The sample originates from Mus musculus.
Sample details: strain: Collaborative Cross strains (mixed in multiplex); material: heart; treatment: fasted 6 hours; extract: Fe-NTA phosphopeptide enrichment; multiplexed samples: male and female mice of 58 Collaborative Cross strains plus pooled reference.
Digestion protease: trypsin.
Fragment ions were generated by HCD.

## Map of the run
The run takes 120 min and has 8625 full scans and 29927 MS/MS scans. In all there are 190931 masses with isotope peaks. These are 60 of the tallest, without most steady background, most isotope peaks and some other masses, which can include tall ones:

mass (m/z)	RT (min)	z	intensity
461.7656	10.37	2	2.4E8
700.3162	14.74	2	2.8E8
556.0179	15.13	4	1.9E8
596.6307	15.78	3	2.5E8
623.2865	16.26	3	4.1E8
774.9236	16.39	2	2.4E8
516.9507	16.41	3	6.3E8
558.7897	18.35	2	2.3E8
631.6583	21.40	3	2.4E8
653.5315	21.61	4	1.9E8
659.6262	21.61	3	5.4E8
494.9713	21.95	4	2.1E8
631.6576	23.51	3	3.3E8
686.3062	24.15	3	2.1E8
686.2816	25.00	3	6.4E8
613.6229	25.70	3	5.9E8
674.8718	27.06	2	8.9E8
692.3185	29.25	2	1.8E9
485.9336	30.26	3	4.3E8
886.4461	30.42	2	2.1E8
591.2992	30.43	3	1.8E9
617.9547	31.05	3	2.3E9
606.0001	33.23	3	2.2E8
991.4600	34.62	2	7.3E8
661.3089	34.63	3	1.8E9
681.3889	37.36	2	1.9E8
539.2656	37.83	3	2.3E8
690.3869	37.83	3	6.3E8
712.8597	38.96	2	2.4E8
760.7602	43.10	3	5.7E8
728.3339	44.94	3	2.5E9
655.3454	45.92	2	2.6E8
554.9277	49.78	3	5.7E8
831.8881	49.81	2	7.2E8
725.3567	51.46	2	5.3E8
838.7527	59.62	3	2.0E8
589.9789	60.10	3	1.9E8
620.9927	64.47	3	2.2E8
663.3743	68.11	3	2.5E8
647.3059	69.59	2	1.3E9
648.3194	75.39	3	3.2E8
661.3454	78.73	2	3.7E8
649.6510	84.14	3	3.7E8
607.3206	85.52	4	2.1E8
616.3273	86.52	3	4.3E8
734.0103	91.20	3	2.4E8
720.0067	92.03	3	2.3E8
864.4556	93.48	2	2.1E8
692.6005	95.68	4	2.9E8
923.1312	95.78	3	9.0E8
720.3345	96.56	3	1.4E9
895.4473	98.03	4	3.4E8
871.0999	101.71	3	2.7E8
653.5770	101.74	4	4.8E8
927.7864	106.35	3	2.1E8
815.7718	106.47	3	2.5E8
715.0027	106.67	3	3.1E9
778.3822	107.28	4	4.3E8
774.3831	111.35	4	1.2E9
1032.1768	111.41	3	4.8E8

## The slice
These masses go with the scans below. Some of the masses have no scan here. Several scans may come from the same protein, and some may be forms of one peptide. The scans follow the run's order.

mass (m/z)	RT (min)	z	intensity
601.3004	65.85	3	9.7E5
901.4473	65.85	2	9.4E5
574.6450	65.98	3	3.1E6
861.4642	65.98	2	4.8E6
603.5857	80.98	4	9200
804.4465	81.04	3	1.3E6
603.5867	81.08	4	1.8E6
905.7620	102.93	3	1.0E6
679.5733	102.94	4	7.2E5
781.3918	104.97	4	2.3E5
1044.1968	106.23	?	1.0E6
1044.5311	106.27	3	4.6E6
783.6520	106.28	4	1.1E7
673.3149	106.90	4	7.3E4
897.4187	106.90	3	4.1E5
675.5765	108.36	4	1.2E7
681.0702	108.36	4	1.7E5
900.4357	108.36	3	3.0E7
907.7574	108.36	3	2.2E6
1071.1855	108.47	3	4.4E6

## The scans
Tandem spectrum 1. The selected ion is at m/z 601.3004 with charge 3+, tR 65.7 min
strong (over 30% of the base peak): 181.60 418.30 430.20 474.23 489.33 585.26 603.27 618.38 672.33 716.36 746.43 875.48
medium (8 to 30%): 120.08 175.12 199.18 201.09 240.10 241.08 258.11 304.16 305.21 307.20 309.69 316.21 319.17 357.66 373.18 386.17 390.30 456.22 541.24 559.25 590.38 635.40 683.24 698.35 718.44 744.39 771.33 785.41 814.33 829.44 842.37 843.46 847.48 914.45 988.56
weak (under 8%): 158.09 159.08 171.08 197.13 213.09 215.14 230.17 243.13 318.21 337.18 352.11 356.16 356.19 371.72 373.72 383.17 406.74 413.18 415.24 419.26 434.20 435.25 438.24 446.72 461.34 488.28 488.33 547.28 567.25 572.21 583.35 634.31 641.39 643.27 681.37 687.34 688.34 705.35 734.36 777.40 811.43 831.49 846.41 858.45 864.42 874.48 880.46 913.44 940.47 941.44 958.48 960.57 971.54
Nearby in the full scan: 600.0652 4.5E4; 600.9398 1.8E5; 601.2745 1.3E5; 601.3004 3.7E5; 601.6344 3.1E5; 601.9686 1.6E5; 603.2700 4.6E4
Peak labels: 489.33 is b2+; 618.38 is b3+; 875.48 is b5+; 418.30 is b1+; 716.36 is y6-H3PO4+; 746.43 is b4+; 603.27 is y5-H3PO4+; 474.23 is y4-H3PO4+; 175.12 is y1+; 829.44 is y7-H3PO4+; 258.11 is EQ internal; 847.48 is a5+; 988.56 is b6+; 304.16 is y2+; 390.30 is a1+; 814.33 is y6+; 240.10 is EQ-H2O internal; 590.38 is a3+; 305.21 is intact tag; 683.24 is y5-H2O+; 373.18 is y3-H3PO4+; 718.44 is a4+; 201.09 is AE internal; 958.48 is y8-H3PO4+; 858.45 is b5-NH3+; 243.13 is EL internal; 215.14 is EL-CO internal; 971.54 is b6-NH3+; 158.09 is y1-NH3+; 572.21 is y4+; 960.57 is a6+; 461.34 is a2+
Putative IDs:
- [TMTpro]-LAEQELIETS[Phospho]ER 0.95
Protein: Myosin-6 (Myh6, Q02566) (or a close relative)

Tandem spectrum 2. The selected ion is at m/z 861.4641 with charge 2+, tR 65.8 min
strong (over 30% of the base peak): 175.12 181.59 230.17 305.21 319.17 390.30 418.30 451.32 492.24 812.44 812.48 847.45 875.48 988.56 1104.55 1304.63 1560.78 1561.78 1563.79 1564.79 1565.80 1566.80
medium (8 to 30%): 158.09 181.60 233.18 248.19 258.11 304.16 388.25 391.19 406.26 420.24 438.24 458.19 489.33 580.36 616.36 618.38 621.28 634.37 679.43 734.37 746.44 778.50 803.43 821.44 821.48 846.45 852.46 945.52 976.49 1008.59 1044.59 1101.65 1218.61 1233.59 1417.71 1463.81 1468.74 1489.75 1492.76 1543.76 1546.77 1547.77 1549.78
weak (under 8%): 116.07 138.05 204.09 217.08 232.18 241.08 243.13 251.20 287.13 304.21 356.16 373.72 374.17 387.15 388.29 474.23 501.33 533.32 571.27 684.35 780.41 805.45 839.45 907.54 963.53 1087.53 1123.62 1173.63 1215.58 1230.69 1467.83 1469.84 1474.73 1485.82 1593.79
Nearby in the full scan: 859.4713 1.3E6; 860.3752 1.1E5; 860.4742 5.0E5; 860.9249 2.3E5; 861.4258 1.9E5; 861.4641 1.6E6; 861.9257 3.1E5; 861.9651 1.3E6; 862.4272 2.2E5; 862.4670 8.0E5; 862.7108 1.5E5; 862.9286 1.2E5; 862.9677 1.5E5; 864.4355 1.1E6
Against scan 1, this peptide measures about 79.97 Da lighter. The peaks in common include that scan's b1+, b2+, b3+, b4+, b5+, b6+, y1+ and y2+. Shifted by that mass: scan 1's y4+ to 492.24, y6+ to 734.37.
Peak labels: 418.30 is b1+; 492.24 is y4+; 875.48 is b5+; 1304.63 is y11+; 305.21 is intact tag; 175.12 is y1+; 1104.55 is y9+; 847.45 is y7+; 988.56 is b6+; 390.30 is a1+; 618.38 is b3+; 489.33 is b2+; 746.44 is b4+; 621.28 is y5+; 1233.59 is y10+; 976.49 is y8+; 734.37 is y6+; 852.46 is prec-H2O++; 1101.65 is b7+; 304.16 is y2+; 391.19 is y3+; 458.19 is AEQE internal; 158.09 is y1-NH3+; 1087.53 is y9-NH3+; 1230.69 is b8+; 374.17 is y3-NH3+; 1215.58 is y10-H2O+; 474.23 is y4-H2O+; 387.15 is EQE internal; 287.13 is y2-NH3+
Putative IDs:
- [TMTpro]-LAEQELIETSER 0.99
Protein: Myosin-6 (Myh6, Q02566) (or a close relative)

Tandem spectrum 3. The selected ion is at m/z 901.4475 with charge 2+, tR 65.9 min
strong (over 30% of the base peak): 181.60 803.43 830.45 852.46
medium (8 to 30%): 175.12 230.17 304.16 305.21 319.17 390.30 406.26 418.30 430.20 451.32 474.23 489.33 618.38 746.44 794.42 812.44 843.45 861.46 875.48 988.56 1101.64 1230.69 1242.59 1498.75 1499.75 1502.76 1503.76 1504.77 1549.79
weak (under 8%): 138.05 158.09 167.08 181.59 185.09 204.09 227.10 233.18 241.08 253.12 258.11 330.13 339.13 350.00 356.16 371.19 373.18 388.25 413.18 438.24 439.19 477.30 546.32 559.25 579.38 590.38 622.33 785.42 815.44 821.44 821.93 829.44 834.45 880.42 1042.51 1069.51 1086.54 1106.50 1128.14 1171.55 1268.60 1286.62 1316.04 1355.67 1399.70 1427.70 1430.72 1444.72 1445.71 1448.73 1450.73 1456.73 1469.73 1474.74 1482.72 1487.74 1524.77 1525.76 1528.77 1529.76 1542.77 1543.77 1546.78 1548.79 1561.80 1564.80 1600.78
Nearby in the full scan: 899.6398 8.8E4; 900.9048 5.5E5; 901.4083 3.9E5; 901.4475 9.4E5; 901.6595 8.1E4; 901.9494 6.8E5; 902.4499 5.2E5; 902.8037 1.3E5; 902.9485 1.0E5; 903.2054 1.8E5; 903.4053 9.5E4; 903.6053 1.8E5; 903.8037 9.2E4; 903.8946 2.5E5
Same neutral mass as scan 1, at another charge and at about the same time. Shared peaks include scan 1's b1+, b2+, b3+, b4+, b5+, b6+, y1+ and y2+.
Peak labels: 852.46 is prec-H3PO4++; 875.48 is b5+; 988.56 is b6+; 418.30 is b1+; 175.12 is y1+; 305.21 is intact tag; 618.38 is b3+; 489.33 is b2+; 304.16 is y2+; 1498.75 is b10+; 390.30 is a1+; 1101.64 is b7+; 1230.69 is b8+; 746.44 is b4+; 474.23 is y4-H3PO4+; 373.18 is y3-H3PO4+; 1286.62 is y11-H3PO4+; 829.44 is y7-H3PO4+; 1086.54 is y9-H3PO4+; 590.38 is a3+; 371.19 is QEL internal; 158.09 is y1-NH3+
Putative IDs:
- [TMTpro]-LAEQELIETS[Phospho]ER 0.95
Protein: Myosin-6 (Myh6, Q02566) (or a close relative)

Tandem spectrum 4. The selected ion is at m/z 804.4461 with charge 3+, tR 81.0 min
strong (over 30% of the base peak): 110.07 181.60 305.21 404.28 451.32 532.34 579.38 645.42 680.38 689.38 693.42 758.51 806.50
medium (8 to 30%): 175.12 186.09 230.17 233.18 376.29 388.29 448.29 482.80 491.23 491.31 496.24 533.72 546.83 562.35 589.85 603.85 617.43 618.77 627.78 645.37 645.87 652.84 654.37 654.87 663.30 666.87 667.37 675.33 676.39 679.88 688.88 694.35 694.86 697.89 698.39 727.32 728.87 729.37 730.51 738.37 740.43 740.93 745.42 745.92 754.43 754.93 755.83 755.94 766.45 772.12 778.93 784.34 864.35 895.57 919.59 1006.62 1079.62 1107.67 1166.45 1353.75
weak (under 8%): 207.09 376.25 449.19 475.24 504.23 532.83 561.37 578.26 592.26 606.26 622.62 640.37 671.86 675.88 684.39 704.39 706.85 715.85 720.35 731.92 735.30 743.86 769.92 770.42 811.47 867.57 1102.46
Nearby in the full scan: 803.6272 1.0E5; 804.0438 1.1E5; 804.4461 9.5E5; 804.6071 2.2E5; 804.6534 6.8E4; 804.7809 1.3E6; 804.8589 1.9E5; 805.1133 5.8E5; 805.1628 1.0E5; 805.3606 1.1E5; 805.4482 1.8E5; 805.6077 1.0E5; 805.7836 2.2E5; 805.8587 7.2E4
Peak labels: 758.51 is b4+; 693.42 is y3+; 451.32 is y1+; 645.42 is b3+; 532.34 is b2+; 110.07 is immonium H; 806.50 is y4+; 404.28 is b1+; 305.21 is intact tag; 579.38 is y2+; 603.85 is b8-H3PO4++; 546.83 is b7-H3PO4++; 482.80 is b6-H3PO4++; 919.59 is y5+; 895.57 is b5+; 448.29 is b5++; 698.39 is b10-H3PO4++ isotope; 1006.62 is y6+; 676.39 is y3-NH3+; 730.51 is a4+; 694.86 is b9-H2O++ isotope; 754.93 is b11-H3PO4++ isotope; 617.43 is a3+; 652.84 is b8++; 667.37 is y9-NH3++ isotope; 697.89 is b10-H3PO4++; 754.43 is b11-H3PO4++; 694.35 is b9-H2O++; 376.29 is a1+; 666.87 is y9-NH3++; 1107.67 is y7+; 562.35 is y2-NH3+; 654.37 is b9-H3PO4++; 561.37 is y2-H2O+; 867.57 is a5+
Putative IDs:
- [TMTpro]-VQLLHS[Phospho]QNTSLINQK[TMTpro] 0.99
Protein: Myosin-6 (Myh6, Q02566) (or a close relative)

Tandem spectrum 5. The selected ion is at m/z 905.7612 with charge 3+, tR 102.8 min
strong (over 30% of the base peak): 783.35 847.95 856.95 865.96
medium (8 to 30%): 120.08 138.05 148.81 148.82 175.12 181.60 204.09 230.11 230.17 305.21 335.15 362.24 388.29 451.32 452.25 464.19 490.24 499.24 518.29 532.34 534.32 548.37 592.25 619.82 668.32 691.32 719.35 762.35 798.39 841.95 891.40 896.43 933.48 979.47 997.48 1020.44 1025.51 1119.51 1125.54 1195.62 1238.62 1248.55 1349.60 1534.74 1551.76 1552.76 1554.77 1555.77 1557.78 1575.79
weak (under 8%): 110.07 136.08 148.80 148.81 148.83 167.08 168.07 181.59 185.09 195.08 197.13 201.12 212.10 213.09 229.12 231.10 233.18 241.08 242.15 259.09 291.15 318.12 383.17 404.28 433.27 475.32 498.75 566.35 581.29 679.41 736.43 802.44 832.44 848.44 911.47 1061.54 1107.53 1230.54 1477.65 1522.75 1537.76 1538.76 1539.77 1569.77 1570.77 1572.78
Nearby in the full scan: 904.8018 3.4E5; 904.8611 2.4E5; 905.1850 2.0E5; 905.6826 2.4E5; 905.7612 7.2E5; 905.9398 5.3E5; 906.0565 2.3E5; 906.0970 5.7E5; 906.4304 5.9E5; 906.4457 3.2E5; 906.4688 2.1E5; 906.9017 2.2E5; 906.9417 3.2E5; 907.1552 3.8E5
Peak labels: 783.35 is b4+; 1020.44 is y8+; 896.43 is b5+; 1349.60 is y11+; 1119.51 is y9+; 762.35 is y6+; 719.35 is b4-CH4SO+; 305.21 is intact tag; 592.25 is y4+; 1125.54 is b7+; 891.40 is y7+; 335.15 is y2+; 997.48 is b6+; 175.12 is y1+; 691.32 is y5+; 1248.55 is y10+; 979.47 is b6-H2O+; 1238.62 is b8+; 452.25 is b1+; 933.48 is b6-CH4SO+; 668.32 is b3+; 464.19 is y3+; 832.44 is b5-CH4SO+; 1061.54 is b7-CH4SO+; 318.12 is y2-NH3+; 1477.65 is y12+; 581.29 is b2+; 1230.54 is y10-H2O+; 1107.53 is b7-H2O+
Putative IDs:
- [TMTpro]-M[Oxidation]ESDLTQLQTEVEEAVQEC[Carbamidomethyl]R 0.99
Protein: Myosin-6 (Myh6, Q02566)

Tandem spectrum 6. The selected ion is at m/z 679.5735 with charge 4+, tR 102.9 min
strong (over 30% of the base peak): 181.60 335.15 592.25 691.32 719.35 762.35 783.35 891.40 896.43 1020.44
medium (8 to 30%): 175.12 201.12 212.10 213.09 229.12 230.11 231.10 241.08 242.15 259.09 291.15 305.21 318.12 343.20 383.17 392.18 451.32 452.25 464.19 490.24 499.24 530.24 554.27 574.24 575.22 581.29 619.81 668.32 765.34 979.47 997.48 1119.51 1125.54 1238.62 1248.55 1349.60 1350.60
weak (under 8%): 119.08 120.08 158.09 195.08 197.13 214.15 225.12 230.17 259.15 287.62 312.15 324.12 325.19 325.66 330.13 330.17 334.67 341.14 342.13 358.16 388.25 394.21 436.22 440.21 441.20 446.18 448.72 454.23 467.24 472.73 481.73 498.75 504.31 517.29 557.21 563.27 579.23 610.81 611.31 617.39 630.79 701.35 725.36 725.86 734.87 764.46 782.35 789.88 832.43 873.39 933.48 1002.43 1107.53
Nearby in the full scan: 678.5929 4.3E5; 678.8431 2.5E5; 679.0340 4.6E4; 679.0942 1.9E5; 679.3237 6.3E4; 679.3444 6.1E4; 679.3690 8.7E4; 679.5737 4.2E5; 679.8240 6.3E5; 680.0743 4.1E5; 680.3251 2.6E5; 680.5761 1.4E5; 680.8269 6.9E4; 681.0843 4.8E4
Same neutral mass as scan 5, at another charge and at about the same time. The peaks in common include that scan's y4+, y5+, y6+, y7+, y8+, y9+, y10+ and y11+.
Peak labels: 783.35 is b4+; 592.25 is y4+; 691.32 is y5+; 762.35 is y6+; 335.15 is y2+; 896.43 is b5+; 1020.44 is y8+; 891.40 is y7+; 719.35 is b4-CH4SO+; 452.25 is b1+; 464.19 is y3+; 230.11 is TQ internal; 1119.51 is y9+; 1125.54 is b7+; 581.29 is b2+; 175.12 is y1+; 997.48 is b6+; 575.22 is y4-NH3+; 231.10 is TE internal; 318.12 is y2-NH3+; 212.10 is TQ-H2O internal; 201.12 is DL-CO internal; 1238.62 is b8+; 229.12 is DL internal; 242.15 is QL internal; 1350.60 is y11+ isotope; 259.09 is EE internal; 668.32 is b3+; 305.21 is intact tag; 979.47 is b6-H2O+; 241.08 is EE-H2O internal; 1349.60 is y11+; 574.24 is y4-H2O+; 213.09 is TE-H2O internal; 1248.55 is y10+; 765.34 is b4-H2O+; 343.20 is LTQ internal; 325.19 is LTQ-H2O internal; 832.43 is b5-CH4SO+; 1002.43 is y8-H2O+; 330.17 is DLT internal; 312.15 is DLT-H2O internal; 517.29 is b2-CH4SO+; 933.48 is b6-CH4SO+; 358.16 is EVE internal; 1107.53 is b7-H2O+; 287.62 is y4-H2O++; 158.09 is y1-NH3+; 446.18 is y3-H2O+; 214.15 is QL-CO internal; 330.13 is EEA internal; 873.39 is y7-H2O+
Putative IDs:
- [TMTpro]-M[Oxidation]ESDLTQLQTEVEEAVQEC[Carbamidomethyl]R 0.99
Protein: Myosin-6 (Myh6, Q02566)

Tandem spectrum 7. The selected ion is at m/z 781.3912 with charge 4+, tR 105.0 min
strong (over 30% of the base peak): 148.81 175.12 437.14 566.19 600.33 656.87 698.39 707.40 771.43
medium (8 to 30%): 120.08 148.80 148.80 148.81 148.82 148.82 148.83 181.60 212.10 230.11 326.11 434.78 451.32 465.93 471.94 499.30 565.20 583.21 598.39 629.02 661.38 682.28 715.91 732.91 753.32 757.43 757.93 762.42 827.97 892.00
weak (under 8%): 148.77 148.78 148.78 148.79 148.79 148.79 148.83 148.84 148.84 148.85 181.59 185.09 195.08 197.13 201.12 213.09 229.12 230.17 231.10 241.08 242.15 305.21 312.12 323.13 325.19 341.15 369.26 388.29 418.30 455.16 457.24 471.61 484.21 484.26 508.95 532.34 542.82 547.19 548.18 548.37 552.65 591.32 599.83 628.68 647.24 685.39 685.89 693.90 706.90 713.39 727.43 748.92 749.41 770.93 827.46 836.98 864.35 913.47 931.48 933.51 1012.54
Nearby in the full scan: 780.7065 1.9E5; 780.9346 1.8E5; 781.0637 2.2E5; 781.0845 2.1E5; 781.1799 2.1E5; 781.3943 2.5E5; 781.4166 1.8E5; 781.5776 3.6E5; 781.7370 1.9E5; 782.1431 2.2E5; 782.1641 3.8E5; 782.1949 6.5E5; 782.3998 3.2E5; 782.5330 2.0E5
Peak labels: 600.33 is b5++; 771.43 is b8++; 175.12 is y1+; 707.40 is b7++; 566.19 is y4-NH3+; 656.87 is b6++; 698.39 is b7-H2O++; 437.14 is y3-H2O+; 326.11 is y2+; 827.97 is b9++; 565.20 is y4-H2O+; 583.21 is y4+; 762.42 is b8-H2O++; 499.30 is b3++; 682.28 is y5+; 892.00 is b10++; 212.10 is TQ-H2O internal; 230.11 is TQ internal; 753.32 is y6+; 434.78 is b2++; 231.10 is TE internal; 542.82 is b4++; 455.16 is y3+; 305.21 is intact tag; 229.12 is DL internal; 369.26 is b1++; 213.09 is TE-H2O internal; 242.15 is QL internal; 591.32 is b5-H2O++; 933.51 is b11-H2O++; 864.35 is y7-H2O+; 201.12 is DL-CO internal
Putative IDs:
- [TMTpro]-K[TMTpro]MESDLTQLQTEVEEAVQEC[Trioxidation]R 0.90
Protein: Myosin-6 (Myh6, Q02566)

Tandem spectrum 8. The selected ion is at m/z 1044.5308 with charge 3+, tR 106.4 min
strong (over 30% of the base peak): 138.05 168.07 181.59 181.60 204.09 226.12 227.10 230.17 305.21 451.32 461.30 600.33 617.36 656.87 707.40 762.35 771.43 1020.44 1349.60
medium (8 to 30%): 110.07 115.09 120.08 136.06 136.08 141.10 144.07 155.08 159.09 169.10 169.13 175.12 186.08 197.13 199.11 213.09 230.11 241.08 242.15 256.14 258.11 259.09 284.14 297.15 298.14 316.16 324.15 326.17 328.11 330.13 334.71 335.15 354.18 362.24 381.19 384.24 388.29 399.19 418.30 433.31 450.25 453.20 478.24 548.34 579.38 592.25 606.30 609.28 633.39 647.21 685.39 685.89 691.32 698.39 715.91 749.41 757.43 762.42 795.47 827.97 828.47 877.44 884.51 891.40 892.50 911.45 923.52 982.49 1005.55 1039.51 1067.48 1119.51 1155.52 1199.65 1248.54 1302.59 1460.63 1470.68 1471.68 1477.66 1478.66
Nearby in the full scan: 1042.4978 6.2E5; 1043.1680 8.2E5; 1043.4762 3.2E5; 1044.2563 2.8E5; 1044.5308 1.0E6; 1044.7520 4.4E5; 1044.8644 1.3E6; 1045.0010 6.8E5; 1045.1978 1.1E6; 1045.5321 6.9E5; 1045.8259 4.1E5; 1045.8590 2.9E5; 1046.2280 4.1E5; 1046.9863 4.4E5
Relative to scan 7, the neutral mass is about 9.03 Da heavier. Shared peaks include scan 7's b5++, b6++, b7++, b8++, b9++ and y1+. Moved by the same mass: that scan's y2+ to 335.15, y4+ to 592.25, y5+ to 691.32, y6+ to 762.35.
Peak labels: 600.33 is b5++; 305.21 is intact tag; 771.43 is b8++; 762.35 is y6+; 656.87 is b6++; 707.40 is b7++; 1349.60 is y11+; 1020.44 is y8+; 335.15 is y2+; 698.39 is b7-H2O++; 762.42 is b8-H2O++; 175.12 is y1+; 891.40 is y7+; 1119.51 is y9+; 1478.66 is y12+ isotope; 828.47 is b9++ isotope; 1477.66 is y12+; 592.25 is y4+; 691.32 is y5+; 1199.65 is b5+; 330.13 is EEA internal; 1460.63 is y12-NH3+; 827.97 is b9++; 1248.54 is y10+
Putative IDs:
- [TMTpro]-K[TMTpro]MESDLTQLQTEVEEAVQEC[Carbamidomethyl]R 0.99
Protein: Myosin-6 (Myh6, Q02566)

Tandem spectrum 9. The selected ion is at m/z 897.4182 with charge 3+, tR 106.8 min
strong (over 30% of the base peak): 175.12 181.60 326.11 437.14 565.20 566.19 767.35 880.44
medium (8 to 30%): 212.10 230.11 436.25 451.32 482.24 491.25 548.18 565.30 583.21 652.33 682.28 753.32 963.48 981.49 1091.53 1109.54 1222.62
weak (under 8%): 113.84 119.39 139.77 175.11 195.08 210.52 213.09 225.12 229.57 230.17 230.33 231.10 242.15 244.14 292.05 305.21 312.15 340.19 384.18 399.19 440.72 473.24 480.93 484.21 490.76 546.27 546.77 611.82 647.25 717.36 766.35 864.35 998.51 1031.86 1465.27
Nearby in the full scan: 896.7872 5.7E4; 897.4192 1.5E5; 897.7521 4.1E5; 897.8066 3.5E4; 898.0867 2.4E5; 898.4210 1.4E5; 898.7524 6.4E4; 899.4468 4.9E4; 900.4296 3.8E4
Against scan 7, this peptide measures about 432.30 Da lighter. Recurring here: that scan's y1+, y2+, y4+, y5+ and y6+.
Peak labels: 767.35 is b4+; 175.12 is y1+; 437.14 is y3-H2O+; 566.19 is y4-NH3+; 326.11 is y2+; 880.44 is b5+; 565.20 is y4-H2O+; 1109.54 is b7+; 436.25 is b1+; 583.21 is y4+; 981.49 is b6+; 682.28 is y5+; 230.11 is TQ internal; 565.30 is b2+; 652.33 is b3+; 963.48 is b6-H2O+; 753.32 is y6+; 1222.62 is b8+; 212.10 is TQ-H2O internal; 1091.53 is b7-H2O+; 231.10 is TE internal; 242.15 is QL internal; 213.09 is TE-H2O internal; 864.35 is y7-H2O+; 305.21 is intact tag
Putative IDs:
- [TMTpro]-MESDLTQLQTEVEEAVQEC[Trioxidation]R 0.90
Protein: Myosin-6 (Myh6, Q02566)

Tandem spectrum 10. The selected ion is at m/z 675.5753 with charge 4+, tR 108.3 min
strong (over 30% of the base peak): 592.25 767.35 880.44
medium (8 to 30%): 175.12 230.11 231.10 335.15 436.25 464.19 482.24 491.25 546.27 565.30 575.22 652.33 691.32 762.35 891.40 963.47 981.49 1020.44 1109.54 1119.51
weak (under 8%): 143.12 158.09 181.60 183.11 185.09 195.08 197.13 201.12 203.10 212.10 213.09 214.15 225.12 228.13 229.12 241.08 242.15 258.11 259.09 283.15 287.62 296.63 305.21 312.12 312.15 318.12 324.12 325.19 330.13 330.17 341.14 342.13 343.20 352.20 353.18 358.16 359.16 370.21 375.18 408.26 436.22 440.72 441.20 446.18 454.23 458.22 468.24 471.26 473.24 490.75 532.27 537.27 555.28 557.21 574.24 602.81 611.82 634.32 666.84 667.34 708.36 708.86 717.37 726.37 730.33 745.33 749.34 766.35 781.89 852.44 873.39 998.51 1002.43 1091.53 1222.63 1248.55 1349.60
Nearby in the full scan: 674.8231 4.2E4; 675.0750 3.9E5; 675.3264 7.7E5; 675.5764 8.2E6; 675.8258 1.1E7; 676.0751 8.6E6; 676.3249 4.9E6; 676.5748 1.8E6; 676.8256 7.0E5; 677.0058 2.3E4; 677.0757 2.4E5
Compared with scan 9, this peptide measures about 9.04 Da heavier. Recurring here: that scan's b2+, b3+, b4+, b5+, b6+, b7+, b8+ and y1+. Shifted by that mass: scan 9's y2+ to 335.15, y4+ to 592.25, y5+ to 691.32, y6+ to 762.35.
Peak labels: 767.35 is b4+; 592.25 is y4+; 880.44 is b5+; 691.32 is y5+; 762.35 is y6+; 335.15 is y2+; 1020.44 is y8+; 464.19 is y3+; 891.40 is y7+; 436.25 is b1+; 565.30 is b2+; 230.11 is TQ internal; 981.49 is b6+; 1109.54 is b7+; 963.47 is b6-H2O+; 575.22 is y4-NH3+; 652.33 is b3+; 1119.51 is y9+; 175.12 is y1+; 231.10 is TE internal; 1222.63 is b8+; 242.15 is QL internal; 212.10 is TQ-H2O internal; 1349.60 is y11+; 229.12 is DL internal; 318.12 is y2-NH3+; 574.24 is y4-H2O+; 259.09 is EE internal; 241.08 is EE-H2O internal; 1091.53 is b7-H2O+; 325.19 is LTQ-H2O internal; 213.09 is TE-H2O internal; 201.12 is DL-CO internal; 287.62 is y4-H2O++; 1248.55 is y10+; 341.14 is QTE-H2O internal; 343.20 is LTQ internal; 749.34 is b4-H2O+; 330.17 is DLT internal; 1002.43 is y8-H2O+; 312.15 is DLT-H2O internal; 634.32 is b3-H2O+; 359.16 is QTE internal; 852.44 is a5+; 873.39 is y7-H2O+; 330.13 is EEA internal; 214.15 is QL-CO internal; 158.09 is y1-NH3+; 358.16 is EVE internal; 408.26 is a1+; 203.10 is TE-CO internal; 312.12 is EEA-H2O internal; 370.21 is QLQ internal; 730.33 is y12-H2O++; 228.13 is VQ internal; 446.18 is y3-H2O+; 258.11 is QE internal; 471.26 is TQLQ internal; 305.21 is intact tag; 296.63 is y4++; 458.22 is DLTQ internal; 745.33 is y6-NH3+
Putative IDs:
- [TMTpro]-MESDLTQLQTEVEEAVQEC[Carbamidomethyl]R 0.99
Protein: Myosin-6 (Myh6, Q02566)

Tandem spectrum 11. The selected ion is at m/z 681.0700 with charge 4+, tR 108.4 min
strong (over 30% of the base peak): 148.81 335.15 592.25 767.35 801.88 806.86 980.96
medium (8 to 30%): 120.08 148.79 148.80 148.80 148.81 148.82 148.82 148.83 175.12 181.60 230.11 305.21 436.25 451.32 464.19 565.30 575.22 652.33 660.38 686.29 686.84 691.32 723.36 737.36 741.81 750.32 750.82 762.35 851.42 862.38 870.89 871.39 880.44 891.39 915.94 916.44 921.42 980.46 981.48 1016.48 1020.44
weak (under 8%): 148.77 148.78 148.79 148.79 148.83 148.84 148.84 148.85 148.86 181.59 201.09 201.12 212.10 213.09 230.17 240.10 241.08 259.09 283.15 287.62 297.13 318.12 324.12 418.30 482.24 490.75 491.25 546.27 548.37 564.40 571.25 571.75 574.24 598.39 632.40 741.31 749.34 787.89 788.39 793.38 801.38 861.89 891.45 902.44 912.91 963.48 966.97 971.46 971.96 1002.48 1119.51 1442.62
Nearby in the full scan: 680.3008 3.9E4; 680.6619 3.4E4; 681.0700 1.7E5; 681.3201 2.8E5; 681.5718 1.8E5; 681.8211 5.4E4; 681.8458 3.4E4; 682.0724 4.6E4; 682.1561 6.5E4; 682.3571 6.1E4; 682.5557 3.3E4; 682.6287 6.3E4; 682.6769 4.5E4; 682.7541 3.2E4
Compared with scan 10, the neutral mass is about 21.98 Da heavier. Shared peaks include that scan's y2+, y3+, y4+, y5+, y6+, y7+, y8+ and y9+.
Peak labels: 767.35 is b4+; 592.25 is y4+; 806.86 is y13++; 335.15 is y2+; 871.39 is y14++ isotope; 691.32 is y5+; 762.35 is y6+; 921.42 is y15++; 750.82 is y12++ isotope; 880.44 is b5+; 464.19 is y3+; 750.32 is y12++; 436.25 is b1+; 870.89 is y14++; 686.29 is y11++; 891.39 is y7+; 175.12 is y1+; 565.30 is b2+; 741.81 is y12-NH3++; 575.22 is y4-NH3+; 862.38 is y14-NH3++; 230.11 is TQ internal; 305.21 is intact tag; 981.48 is b6+; 652.33 is b3+; 1020.44 is y8+; 241.08 is EE-H2O internal; 287.62 is y4-H2O++; 741.31 is y12-H2O++; 749.34 is b4-H2O+; 212.10 is TQ-H2O internal; 963.48 is b6-H2O+; 861.89 is y14-H2O++; 259.09 is EE internal; 1119.51 is y9+; 912.91 is y15-NH3++; 574.24 is y4-H2O+; 318.12 is y2-NH3+; 201.09 is EA internal
Putative IDs:
- [TMTpro]-MESDLTQLQTEVEEAVQEC[Carbamidomethyl]R + a sodium ion in place of a proton (+21.982 Da) (site open) 0.90
Protein: Myosin-6 (Myh6, Q02566)

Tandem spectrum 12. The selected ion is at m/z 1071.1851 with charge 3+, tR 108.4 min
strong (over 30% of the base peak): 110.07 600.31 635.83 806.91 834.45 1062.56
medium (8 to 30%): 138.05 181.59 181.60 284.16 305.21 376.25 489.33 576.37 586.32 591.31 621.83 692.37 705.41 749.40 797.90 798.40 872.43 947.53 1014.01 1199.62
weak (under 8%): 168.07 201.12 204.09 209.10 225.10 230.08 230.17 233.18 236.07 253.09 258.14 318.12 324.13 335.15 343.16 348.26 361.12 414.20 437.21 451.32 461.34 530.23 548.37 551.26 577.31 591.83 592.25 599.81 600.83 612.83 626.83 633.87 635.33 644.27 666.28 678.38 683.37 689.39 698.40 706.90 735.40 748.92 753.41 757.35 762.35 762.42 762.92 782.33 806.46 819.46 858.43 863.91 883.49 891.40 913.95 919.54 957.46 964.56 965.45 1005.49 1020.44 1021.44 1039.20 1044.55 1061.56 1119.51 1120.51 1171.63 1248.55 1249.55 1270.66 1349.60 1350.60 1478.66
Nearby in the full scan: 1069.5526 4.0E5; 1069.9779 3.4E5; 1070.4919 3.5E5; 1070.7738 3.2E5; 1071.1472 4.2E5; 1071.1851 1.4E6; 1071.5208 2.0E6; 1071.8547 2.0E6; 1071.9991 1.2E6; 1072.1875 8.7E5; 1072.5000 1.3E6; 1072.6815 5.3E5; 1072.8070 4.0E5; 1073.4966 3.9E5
Relative to scan 8, this peptide measures about 79.96 Da heavier. Recurring here: that scan's y2+, y4+, y6+, y7+, y8+, y9+, y10+ and y11+.
Peak labels: 305.21 is intact tag; 762.92 is b8-H3PO4++ isotope; 335.15 is y2+; 1350.60 is y11+ isotope; 762.42 is b8-H3PO4++; 698.40 is b7-H3PO4++; 551.26 is y9-H2O++; 1120.51 is y9+ isotope; 1119.51 is y9+; 762.35 is y6+; 1349.60 is y11+; 891.40 is y7+; 1249.55 is y10+ isotope; 592.25 is y4+; 1020.44 is y8+; 1248.55 is y10+; 318.12 is y2-NH3+
Putative IDs:
- [TMTpro]-K[TMTpro]MES[Phospho]DLTQLQTEVEEAVQEC[Carbamidomethyl]R 0.60
- [TMTpro]-K[TMTpro]MESDLT[Phospho]QLQTEVEEAVQEC[Carbamidomethyl]R 0.30
Protein: Myosin-6 (Myh6, Q02566)

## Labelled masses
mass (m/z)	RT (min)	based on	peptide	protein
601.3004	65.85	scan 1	[TMTpro]-LAEQELIETS[Phospho]ER	Myh6 (or a close relative)
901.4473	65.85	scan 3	[TMTpro]-LAEQELIETS[Phospho]ER	Myh6 (or a close relative)
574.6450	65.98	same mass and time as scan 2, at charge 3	[TMTpro]-LAEQELIETSER	Myh6 (or a close relative)
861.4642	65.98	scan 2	[TMTpro]-LAEQELIETSER	Myh6 (or a close relative)
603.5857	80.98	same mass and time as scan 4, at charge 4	[TMTpro]-VQLLHS[Phospho]QNTSLINQK[TMTpro]	Myh6 (or a close relative)
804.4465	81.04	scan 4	[TMTpro]-VQLLHS[Phospho]QNTSLINQK[TMTpro]	Myh6 (or a close relative)
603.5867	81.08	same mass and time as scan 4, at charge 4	[TMTpro]-VQLLHS[Phospho]QNTSLINQK[TMTpro]	Myh6 (or a close relative)
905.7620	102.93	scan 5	[TMTpro]-M[Oxidation]ESDLTQLQTEVEEAVQEC[Carbamidomethyl]R	Myh6
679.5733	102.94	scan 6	[TMTpro]-M[Oxidation]ESDLTQLQTEVEEAVQEC[Carbamidomethyl]R	Myh6
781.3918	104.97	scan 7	[TMTpro]-K[TMTpro]MESDLTQLQTEVEEAVQEC[Trioxidation]R	Myh6
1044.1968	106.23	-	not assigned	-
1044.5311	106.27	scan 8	[TMTpro]-K[TMTpro]MESDLTQLQTEVEEAVQEC[Carbamidomethyl]R	Myh6
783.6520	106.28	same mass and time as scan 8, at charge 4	[TMTpro]-K[TMTpro]MESDLTQLQTEVEEAVQEC[Carbamidomethyl]R	Myh6
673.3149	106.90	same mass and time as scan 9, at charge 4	[TMTpro]-MESDLTQLQTEVEEAVQEC[Trioxidation]R	Myh6
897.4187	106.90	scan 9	[TMTpro]-MESDLTQLQTEVEEAVQEC[Trioxidation]R	Myh6
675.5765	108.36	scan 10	[TMTpro]-MESDLTQLQTEVEEAVQEC[Carbamidomethyl]R	Myh6
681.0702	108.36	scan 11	[TMTpro]-MESDLTQLQTEVEEAVQEC[Carbamidomethyl]R with a sodium ion in place of a proton (+21.982 Da) (unlocalised)	Myh6
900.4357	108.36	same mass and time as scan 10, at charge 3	[TMTpro]-MESDLTQLQTEVEEAVQEC[Carbamidomethyl]R	Myh6
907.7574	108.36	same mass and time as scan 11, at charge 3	[TMTpro]-MESDLTQLQTEVEEAVQEC[Carbamidomethyl]R with a sodium ion in place of a proton (+21.982 Da) (unlocalised)	Myh6
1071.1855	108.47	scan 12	[TMTpro]-K[TMTpro]MES[Phospho]DLTQLQTEVEEAVQEC[Carbamidomethyl]R (site uncertain)	Myh6

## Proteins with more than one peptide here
- Scans 1, 2, 3, 4, 5, 6, 7, 8, 9, 10, 11 and 12: 4 peptides of Myosin-6 (Myh6, Q02566). These scans cover residues 1703-1729 and 1731-1751 of its 1938 residues. 2 of the peptides could also come from a close relative.